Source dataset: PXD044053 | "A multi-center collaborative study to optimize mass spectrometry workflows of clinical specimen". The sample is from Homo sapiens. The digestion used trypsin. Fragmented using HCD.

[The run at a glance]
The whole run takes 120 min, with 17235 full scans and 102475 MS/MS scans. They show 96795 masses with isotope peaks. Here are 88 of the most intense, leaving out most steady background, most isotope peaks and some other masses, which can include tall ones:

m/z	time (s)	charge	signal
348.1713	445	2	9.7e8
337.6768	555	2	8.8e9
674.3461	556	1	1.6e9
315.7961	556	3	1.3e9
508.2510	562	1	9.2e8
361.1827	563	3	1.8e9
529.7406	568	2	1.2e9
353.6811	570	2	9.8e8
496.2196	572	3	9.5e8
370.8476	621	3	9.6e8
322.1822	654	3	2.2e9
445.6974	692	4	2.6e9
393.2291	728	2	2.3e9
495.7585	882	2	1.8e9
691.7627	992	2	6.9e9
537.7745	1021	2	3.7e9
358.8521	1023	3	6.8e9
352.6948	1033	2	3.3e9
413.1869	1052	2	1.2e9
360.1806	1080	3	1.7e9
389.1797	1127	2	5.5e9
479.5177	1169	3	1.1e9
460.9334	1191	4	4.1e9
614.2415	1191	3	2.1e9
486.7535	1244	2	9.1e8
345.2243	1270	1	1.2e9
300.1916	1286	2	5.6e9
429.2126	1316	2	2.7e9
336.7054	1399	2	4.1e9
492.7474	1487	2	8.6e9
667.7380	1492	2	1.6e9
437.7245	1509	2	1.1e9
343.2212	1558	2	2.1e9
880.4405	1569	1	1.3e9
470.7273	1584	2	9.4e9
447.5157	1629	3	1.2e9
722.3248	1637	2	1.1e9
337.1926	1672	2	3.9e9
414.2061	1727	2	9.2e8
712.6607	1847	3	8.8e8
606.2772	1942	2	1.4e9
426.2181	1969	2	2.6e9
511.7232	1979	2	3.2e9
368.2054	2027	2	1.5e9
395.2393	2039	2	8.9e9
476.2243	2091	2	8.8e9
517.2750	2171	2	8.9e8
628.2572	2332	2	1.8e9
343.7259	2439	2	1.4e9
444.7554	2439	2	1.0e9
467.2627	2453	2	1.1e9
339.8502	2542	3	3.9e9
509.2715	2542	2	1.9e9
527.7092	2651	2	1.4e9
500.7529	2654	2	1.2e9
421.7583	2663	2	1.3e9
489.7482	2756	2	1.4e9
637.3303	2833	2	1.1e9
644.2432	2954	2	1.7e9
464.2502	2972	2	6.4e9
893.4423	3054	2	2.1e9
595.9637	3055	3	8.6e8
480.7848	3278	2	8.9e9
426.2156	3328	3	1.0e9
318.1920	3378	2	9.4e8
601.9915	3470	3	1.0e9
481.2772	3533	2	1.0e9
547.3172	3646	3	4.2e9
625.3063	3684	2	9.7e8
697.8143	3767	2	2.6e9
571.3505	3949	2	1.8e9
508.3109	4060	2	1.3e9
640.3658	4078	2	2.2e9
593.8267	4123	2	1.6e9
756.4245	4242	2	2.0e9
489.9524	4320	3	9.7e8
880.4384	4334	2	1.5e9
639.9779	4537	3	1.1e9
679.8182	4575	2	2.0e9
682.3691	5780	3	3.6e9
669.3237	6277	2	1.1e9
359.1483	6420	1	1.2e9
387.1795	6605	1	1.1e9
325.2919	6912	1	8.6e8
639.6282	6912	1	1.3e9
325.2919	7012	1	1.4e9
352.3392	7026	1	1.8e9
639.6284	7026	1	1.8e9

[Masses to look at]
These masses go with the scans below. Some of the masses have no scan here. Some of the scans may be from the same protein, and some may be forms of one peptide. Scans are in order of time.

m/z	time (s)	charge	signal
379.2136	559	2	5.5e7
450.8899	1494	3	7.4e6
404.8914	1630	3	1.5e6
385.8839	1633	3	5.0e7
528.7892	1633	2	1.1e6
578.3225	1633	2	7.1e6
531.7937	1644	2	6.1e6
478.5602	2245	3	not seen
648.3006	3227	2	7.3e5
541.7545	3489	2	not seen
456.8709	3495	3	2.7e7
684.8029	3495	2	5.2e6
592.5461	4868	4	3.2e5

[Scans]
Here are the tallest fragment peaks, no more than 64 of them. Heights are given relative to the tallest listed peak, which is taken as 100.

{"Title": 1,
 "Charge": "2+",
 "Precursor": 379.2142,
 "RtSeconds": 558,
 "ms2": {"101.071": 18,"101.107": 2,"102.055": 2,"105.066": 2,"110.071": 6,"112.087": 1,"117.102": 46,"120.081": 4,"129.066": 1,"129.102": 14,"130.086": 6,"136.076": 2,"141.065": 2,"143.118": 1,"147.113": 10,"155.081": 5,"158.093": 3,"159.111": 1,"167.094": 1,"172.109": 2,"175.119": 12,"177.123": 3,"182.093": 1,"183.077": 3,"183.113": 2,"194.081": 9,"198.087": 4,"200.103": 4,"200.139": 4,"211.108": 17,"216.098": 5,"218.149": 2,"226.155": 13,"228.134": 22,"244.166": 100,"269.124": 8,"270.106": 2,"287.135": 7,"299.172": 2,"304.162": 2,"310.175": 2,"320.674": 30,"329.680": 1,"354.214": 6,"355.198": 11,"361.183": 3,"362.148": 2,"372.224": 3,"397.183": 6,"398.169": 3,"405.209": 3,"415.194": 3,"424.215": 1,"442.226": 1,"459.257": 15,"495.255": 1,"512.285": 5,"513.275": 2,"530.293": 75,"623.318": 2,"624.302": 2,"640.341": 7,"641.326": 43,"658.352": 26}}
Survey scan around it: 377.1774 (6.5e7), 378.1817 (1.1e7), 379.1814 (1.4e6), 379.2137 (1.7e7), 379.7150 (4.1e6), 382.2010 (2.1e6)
Call: VQASQPK, 0.99
Protein: Neural cell adhesion molecule L1-like protein (CHL1, O00533)
Marked peaks:
y2	244.17
y5	530.29
y6-NH3	641.33
y6-H2O²⁺	320.67
y6	658.35
b2	228.13
immonium Q	101.07
b2-NH3	211.11
y4	459.26
y1-H2O	129.10
y2-H2O	226.16
y3-NH3	355.20
y1	147.11
QAS-H2O internal	269.12
QAS internal	287.14
y6-H2O	640.34
y3-H2O	354.21
y1-NH3	130.09
SQ internal	216.10
y5-H2O	512.29
QA internal	200.10
a2	200.14
SQ-H2O internal	198.09
y3	372.22
QASQ internal	415.19
QA-CO internal	172.11
b3	299.17
immonium K	101.11
y4-NH3	442.23
y6²⁺	329.68

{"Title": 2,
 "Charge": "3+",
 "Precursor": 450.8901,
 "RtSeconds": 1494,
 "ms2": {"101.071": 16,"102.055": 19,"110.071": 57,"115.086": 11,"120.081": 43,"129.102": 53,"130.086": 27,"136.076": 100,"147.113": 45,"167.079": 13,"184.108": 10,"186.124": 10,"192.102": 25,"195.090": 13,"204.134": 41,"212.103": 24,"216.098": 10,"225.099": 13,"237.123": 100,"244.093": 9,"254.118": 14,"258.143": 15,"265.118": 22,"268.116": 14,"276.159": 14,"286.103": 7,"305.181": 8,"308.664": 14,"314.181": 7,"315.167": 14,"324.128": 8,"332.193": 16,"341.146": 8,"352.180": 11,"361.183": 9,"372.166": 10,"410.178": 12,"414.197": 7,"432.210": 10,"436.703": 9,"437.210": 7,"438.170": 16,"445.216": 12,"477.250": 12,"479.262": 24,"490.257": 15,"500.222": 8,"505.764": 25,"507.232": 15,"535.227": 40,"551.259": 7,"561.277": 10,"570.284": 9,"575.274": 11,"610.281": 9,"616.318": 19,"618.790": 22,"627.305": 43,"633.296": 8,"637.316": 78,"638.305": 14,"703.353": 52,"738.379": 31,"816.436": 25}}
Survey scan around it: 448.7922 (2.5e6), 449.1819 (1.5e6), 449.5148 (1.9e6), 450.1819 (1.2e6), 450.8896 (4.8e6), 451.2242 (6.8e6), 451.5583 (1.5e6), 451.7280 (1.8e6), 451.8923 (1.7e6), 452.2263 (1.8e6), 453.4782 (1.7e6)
Call: PNEGHISHFQGK, 0.99
Protein: Neural cell adhesion molecule L1-like protein (CHL1, O00533)
Marked peaks:
immonium H	110.07
y1-H2O	129.10
y6	703.35
y1	147.11
y11²⁺	627.31
immonium F	120.08
y2	204.13
b5	535.23
y1-NH3	130.09
y7	816.44
y9²⁺	505.76
b2	212.10
y4	479.26
y11-NH3²⁺	618.79
immonium E	102.06
y5	616.32
y3	332.19
immonium Q	101.07
NEGH internal	438.17
a5	507.23
y5²⁺	308.66
y3-NH3	315.17
b5²⁺	268.12
SH internal	225.10
precursor-NH3³⁺	445.22
y8²⁺	477.25
y6²⁺	352.18
y2-H2O	186.12
y10-H2O²⁺	561.28
SHF internal	372.17
a2	184.11
NE-CO internal	216.10
NE internal	244.09
b8²⁺	436.70
y10²⁺	570.28
EGH internal	324.13
SHFQ internal	500.22
b3	341.15
y3-H2O	314.18

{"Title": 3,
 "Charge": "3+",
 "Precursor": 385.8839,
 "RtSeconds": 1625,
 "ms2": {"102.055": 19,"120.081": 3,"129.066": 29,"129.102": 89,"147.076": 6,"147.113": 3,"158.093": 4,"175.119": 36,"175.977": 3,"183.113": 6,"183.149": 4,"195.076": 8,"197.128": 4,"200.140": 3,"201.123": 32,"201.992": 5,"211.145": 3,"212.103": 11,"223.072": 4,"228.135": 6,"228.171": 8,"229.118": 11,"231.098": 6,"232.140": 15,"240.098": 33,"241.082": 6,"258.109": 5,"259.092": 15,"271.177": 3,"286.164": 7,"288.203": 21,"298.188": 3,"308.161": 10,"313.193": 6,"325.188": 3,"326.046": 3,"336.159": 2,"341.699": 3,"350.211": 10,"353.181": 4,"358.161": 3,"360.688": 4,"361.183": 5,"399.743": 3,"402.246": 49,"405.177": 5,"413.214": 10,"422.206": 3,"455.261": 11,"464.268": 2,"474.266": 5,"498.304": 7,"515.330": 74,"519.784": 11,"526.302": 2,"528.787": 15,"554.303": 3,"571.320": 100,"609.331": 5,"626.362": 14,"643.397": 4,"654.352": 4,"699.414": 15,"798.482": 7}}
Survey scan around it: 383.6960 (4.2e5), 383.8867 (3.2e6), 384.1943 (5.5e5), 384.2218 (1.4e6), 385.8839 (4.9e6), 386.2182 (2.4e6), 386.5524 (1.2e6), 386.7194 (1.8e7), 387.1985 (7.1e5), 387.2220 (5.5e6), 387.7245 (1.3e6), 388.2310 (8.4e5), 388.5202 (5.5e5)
Call: VEEVKPLEGR, 0.99
Protein: Neural cell adhesion molecule L1-like protein (CHL1, O00533)
Marked peaks:
y5	571.32
y1	175.12
a2	201.12
immonium E	102.06
y6	699.41
y2	232.14
y9²⁺	528.79
y8-H2O²⁺	455.26
y9-H2O²⁺	519.78
b2	229.12
y6²⁺	350.21
y5²⁺	286.16
y7	798.48
y4	474.27
y3	361.18
y1-NH3	158.09
b3	358.16
y7²⁺	399.74
y8²⁺	464.27

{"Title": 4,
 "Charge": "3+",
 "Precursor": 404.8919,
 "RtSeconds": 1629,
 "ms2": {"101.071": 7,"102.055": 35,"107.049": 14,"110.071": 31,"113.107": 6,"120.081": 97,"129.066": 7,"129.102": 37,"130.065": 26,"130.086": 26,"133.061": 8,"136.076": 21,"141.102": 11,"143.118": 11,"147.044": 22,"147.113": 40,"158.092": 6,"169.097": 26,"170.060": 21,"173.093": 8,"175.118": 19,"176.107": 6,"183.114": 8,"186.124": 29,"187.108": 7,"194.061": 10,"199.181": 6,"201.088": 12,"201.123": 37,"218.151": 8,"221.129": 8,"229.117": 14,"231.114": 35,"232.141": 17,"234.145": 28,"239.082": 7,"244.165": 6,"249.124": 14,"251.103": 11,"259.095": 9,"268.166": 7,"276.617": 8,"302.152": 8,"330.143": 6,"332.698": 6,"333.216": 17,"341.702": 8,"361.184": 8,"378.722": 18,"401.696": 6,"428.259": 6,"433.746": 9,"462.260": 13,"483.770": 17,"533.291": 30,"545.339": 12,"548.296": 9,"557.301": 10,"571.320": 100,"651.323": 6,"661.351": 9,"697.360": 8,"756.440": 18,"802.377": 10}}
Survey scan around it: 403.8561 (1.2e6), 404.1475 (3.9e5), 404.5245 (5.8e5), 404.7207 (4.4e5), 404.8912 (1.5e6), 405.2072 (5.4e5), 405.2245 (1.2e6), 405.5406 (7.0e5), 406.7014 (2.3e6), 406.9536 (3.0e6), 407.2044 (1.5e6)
Against scan 3, this peptide measures about 57.02 Da heavier. The peaks in common include scan 3's b2, y1, y2, y3 and y5. Moved by the same mass, divided by the ion's charge: that scan's y6 to 756.44, y6²⁺ to 378.72, y7²⁺ to 428.26, y9²⁺ to 557.30.
Call: VEEVK[Carbamidomethyl]PLEGR, 0.90
Protein: Neural cell adhesion molecule L1-like protein (CHL1, O00533)
Marked peaks:
y5	571.32
a2	201.12
immonium E	102.06
y1	175.12
y6²⁺	378.72
y6	756.44
y2	232.14
y8-H2O²⁺	483.77
b2	229.12
y9²⁺	557.30
y9-H2O²⁺	548.30
y3	361.18
y1-NH3	158.09
y7²⁺	428.26

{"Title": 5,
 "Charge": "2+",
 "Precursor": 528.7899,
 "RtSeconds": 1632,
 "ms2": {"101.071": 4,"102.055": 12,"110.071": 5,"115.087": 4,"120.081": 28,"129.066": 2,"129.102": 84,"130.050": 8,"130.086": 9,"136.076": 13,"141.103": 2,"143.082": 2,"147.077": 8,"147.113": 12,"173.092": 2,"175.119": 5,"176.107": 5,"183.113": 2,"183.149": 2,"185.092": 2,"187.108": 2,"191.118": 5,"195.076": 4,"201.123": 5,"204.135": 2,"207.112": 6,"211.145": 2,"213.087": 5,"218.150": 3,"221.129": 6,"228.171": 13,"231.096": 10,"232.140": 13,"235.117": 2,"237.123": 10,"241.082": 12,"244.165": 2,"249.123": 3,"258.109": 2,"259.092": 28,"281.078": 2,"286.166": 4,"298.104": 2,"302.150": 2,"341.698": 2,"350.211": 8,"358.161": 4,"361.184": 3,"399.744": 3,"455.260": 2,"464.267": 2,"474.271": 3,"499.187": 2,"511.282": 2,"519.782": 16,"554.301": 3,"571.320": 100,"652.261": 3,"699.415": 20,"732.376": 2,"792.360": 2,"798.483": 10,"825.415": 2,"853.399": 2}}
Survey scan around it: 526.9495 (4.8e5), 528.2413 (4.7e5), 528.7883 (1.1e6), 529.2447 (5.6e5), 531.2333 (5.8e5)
Relative to scan 3, this peptide measures about 99.06 Da lighter. The two peak together, so the shorter may have broken off the longer in the ion source. The peaks in common include that scan's y4, y5, y5²⁺, y6, y6²⁺, y7, y7²⁺ and y8²⁺. Shifted by that mass: that scan's b3 to 259.09 (b2 here).
Call: EEVKPLEGR, 0.99
Protein: Neural cell adhesion molecule L1-like protein (CHL1, O00533)
Marked peaks:
y5	571.32
b2	259.09
y6	699.42
precursor-H2O²⁺	519.78
y2	232.14
VK internal	228.17
b2-H2O	241.08
a1	102.06
y7	798.48
a2	231.10
y6²⁺	350.21
y1	175.12
b3	358.16
y5²⁺	286.17
y3	361.18
y7²⁺	399.74
y4	474.27
y8-H2O²⁺	455.26
PL-CO internal	183.15
b4-NH3²⁺	235.12
PL internal	211.15
y6-NH3²⁺	341.70
y8²⁺	464.27

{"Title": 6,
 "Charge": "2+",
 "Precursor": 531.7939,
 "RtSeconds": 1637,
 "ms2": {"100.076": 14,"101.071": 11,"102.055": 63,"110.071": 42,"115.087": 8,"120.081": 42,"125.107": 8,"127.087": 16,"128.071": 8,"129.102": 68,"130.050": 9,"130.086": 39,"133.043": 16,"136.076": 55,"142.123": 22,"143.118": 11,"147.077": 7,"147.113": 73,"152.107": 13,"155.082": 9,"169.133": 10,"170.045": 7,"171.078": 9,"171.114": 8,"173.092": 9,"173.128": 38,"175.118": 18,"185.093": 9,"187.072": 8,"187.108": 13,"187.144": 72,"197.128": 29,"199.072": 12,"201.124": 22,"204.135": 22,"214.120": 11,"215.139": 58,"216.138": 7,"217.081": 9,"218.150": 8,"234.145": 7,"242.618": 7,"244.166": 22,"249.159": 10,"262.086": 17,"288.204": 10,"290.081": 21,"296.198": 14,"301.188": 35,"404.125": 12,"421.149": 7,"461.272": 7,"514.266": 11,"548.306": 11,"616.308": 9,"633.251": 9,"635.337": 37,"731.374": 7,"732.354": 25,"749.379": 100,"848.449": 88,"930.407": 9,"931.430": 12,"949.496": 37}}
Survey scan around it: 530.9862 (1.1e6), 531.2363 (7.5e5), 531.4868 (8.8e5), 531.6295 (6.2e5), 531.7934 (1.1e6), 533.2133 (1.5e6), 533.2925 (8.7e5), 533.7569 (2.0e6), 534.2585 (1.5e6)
Call: LTVNSSNSIK, 0.99
Protein: Neural cell adhesion molecule L1-like protein (CHL1, O00533)
Marked peaks:
y7	749.38
y8	848.45
y1	147.11
a2	187.14
y1-H2O	129.10
b2	215.14
y1-NH3	130.09
TV-CO internal	173.13
y9	949.50
y6	635.34
b2-H2O	197.13
y7-NH3	732.35
TV internal	201.12
b3-H2O	296.20
y5	548.31
VN internal	214.12
y4	461.27
y7-H2O	731.37

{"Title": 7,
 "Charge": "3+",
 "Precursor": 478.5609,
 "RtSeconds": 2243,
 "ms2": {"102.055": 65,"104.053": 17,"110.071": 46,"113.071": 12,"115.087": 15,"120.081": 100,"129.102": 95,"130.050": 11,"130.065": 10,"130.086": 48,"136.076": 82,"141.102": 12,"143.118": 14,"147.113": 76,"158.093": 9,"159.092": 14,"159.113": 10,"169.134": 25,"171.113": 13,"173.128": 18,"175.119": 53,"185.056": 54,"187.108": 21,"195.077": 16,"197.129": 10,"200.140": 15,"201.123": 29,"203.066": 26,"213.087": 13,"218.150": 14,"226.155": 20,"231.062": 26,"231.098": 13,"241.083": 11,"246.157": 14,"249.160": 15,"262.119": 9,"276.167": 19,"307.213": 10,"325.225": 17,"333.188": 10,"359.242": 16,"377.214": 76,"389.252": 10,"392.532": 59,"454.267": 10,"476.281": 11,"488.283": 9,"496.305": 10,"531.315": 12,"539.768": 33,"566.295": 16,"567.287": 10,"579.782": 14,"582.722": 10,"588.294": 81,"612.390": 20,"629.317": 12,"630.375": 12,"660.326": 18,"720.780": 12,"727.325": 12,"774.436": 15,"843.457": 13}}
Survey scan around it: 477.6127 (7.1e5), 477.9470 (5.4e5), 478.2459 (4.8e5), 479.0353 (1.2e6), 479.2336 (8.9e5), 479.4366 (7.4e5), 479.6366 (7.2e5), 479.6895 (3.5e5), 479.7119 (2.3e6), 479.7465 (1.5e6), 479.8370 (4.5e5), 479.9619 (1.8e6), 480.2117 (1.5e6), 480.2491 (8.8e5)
Call: EEPGRW[Dioxidation]EELTR, 0.85
Protein: Neural cell adhesion molecule L1-like protein (CHL1, O00533)
Marked peaks:
y9²⁺	588.29
a1	102.06
y9³⁺	392.53
y1	175.12
y8²⁺	539.77
y2	276.17
y9-NH3²⁺	579.78
immonium W	159.09
a2	231.10
b2-H2O	241.08
y3	389.25
y1-NH3	158.09

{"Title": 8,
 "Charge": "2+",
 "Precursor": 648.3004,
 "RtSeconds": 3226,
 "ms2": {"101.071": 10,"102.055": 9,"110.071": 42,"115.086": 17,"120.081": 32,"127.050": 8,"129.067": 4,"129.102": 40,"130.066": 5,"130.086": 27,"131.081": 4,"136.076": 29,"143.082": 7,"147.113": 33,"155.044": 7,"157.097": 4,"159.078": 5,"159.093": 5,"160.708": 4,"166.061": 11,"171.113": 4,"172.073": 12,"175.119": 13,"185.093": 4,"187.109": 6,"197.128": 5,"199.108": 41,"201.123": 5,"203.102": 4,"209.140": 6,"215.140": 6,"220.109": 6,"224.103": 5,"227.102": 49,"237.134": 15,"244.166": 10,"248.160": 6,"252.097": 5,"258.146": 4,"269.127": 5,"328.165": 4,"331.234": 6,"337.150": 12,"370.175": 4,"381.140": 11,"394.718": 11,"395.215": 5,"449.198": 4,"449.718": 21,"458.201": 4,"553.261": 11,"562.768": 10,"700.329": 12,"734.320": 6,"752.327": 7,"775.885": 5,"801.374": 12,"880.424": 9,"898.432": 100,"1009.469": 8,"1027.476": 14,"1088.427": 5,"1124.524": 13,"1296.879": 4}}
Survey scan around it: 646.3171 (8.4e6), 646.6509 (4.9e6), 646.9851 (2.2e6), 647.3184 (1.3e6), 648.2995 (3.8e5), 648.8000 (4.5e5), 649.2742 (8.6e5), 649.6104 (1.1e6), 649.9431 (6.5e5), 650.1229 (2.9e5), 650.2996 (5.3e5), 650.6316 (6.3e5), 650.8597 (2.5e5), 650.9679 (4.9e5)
Call: GNPEPTFSW[Dioxidation]TK, 0.90
Protein: Neural cell adhesion molecule L1-like protein (CHL1, O00533)
Marked peaks:
y7	898.43
PE internal	227.10
PT internal	199.11
y1-H2O	129.10
y1	147.11
immonium F	120.08
y1-NH3	130.09
y7²⁺	449.72
y8	1027.48
y9	1124.52
b2	172.07
y6	801.37
y5	700.33
y4	553.26
b4-NH3	381.14
y9²⁺	562.77
y7-H2O	880.42
immonium E	102.06
y8-H2O	1009.47
b2-NH3	155.04
PTFSW[Dioxidation]T internal	752.33
y2	248.16
immonium W	159.09
b3-NH3	252.10
b3	269.13
y3-NH3	449.20
PT-CO internal	171.11

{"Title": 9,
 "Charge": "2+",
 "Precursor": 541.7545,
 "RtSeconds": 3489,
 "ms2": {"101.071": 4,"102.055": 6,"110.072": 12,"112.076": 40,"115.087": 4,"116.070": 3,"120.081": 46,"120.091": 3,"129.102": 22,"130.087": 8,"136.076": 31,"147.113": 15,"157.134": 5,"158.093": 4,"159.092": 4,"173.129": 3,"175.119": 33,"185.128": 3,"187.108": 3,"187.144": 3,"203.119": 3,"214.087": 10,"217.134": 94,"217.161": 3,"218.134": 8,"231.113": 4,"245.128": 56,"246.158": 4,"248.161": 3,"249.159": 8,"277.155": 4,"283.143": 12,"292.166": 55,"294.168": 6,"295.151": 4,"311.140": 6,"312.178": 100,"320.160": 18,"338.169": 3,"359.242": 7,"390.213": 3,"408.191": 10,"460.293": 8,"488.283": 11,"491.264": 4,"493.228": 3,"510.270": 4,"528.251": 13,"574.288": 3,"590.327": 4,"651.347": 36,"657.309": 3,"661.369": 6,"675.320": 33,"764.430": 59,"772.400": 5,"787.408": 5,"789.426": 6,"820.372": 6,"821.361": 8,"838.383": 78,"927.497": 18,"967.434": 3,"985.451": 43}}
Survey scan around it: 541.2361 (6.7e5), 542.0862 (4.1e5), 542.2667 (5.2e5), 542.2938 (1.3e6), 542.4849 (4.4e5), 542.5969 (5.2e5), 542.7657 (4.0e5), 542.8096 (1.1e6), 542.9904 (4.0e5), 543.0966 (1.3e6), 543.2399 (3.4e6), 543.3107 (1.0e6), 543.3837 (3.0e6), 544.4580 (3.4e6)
Call: PFYFTDHR, 0.99
Protein: Neural cell adhesion molecule L1-like protein (CHL1, O00533)
Marked peaks:
y2	312.18
a2	217.13
y6	838.38
b2	245.13
immonium F	120.08
y7	985.45
y1	175.12
y5	675.32
immonium Y	136.08
y4	528.25
immonium H	110.07
FY-CO internal	283.14
b3	408.19
y6-NH3	821.36
a2+i	218.13
FY internal	311.14
y6-H2O	820.37
y2-H2O	294.17
y2-NH3	295.15
y1-NH3	158.09
y5-H2O	657.31
y7-H2O	967.43
y7²⁺	493.23

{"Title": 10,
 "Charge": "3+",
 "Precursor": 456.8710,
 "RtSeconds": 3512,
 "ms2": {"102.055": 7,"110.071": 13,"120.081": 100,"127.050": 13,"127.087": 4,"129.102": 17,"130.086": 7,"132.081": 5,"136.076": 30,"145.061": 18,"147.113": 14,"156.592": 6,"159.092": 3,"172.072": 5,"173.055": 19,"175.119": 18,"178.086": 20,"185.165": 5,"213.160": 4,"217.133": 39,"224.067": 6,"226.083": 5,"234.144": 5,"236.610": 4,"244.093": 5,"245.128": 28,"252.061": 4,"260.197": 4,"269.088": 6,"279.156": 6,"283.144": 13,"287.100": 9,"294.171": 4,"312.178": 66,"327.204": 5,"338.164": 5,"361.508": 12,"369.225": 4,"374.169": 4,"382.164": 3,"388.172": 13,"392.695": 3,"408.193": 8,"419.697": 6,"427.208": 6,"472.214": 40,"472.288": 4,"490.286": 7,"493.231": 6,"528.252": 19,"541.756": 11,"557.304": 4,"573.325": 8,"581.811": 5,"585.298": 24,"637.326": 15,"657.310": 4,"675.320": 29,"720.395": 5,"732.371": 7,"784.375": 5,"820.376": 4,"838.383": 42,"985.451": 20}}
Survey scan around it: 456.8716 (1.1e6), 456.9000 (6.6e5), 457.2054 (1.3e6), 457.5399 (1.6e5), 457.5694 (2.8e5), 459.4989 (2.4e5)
Compared with scan 9, the neutral mass is about 286.10 Da heavier. Shared peaks include that scan's y1, y2, y4, y5, y6, y7 and y7²⁺.
Call: DGNPFYFTDHR, 0.99
Protein: Neural cell adhesion molecule L1-like protein (CHL1, O00533)
Marked peaks:
immonium F	120.08
y2	312.18
y6	838.38
PF-CO internal	217.13
immonium Y	136.08
y5	675.32
PF internal	245.13
y7	985.45
b2	173.06
y4	528.25
y1	175.12
a2	145.06
immonium H	110.07
y8³⁺	361.51
y8²⁺	541.76
b3	287.10
PFY internal	408.19
y3	427.21
y7²⁺	493.23
b3-H2O	269.09
y2²⁺	156.59
y6²⁺	419.70
y5²⁺	338.16
GN internal	172.07
y6-H2O	820.38
y5-H2O	657.31

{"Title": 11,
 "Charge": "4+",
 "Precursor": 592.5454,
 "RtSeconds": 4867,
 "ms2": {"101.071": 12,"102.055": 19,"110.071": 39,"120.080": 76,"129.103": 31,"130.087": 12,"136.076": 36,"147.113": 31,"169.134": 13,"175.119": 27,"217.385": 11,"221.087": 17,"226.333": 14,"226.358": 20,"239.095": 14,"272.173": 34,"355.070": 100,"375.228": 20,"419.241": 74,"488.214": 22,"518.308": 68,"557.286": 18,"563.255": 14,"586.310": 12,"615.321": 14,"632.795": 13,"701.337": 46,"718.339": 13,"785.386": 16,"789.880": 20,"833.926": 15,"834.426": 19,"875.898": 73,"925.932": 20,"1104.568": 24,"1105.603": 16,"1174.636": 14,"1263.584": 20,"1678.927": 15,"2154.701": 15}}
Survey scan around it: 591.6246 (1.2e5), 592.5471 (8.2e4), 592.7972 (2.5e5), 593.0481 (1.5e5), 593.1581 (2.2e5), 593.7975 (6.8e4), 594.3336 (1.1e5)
Call: WRVN[Deamidated]GSPVDNHPFAGDVVFPR, 0.95
Protein: Neural cell adhesion molecule L1-like protein (CHL1, O00533)
Marked peaks:
immonium F	120.08
y3	419.24
b16²⁺	875.90
y4	518.31
b6	701.34
immonium H	110.07
y2	272.17
y1	175.12
y10	1104.57
PFAGD internal	488.21
b14²⁺	789.88
b11	1263.58
y15²⁺+i	834.43
b4	557.29
y14²⁺	785.39
y15²⁺	833.93
PVDNH internal	563.26

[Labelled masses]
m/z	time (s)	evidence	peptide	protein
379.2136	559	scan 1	VQASQPK	CHL1
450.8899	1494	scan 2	PNEGHISHFQGK	CHL1
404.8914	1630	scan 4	VEEVK[Carbamidomethyl]PLEGR	CHL1
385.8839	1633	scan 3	VEEVKPLEGR	CHL1
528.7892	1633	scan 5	EEVKPLEGR	CHL1
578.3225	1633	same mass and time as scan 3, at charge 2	VEEVKPLEGR	CHL1
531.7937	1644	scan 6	LTVNSSNSIK	CHL1
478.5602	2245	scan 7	EEPGRW[Dioxidation]EELTR	CHL1
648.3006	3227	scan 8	GNPEPTFSW[Dioxidation]TK	CHL1
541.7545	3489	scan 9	PFYFTDHR	CHL1
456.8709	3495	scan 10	DGNPFYFTDHR	CHL1
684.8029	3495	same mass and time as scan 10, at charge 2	DGNPFYFTDHR	CHL1
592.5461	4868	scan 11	WRVN[Deamidated]GSPVDNHPFAGDVVFPR	CHL1

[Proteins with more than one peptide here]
- Scans 1, 2, 3, 4, 5, 6, 7, 8, 9, 10 and 11: 10 peptides of Neural cell adhesion molecule L1-like protein (CHL1, O00533). These scans cover residues 61-82, 95-106, 222-231, 364-384, 460-469, 654-664 and 720-726 of its 1208 residues.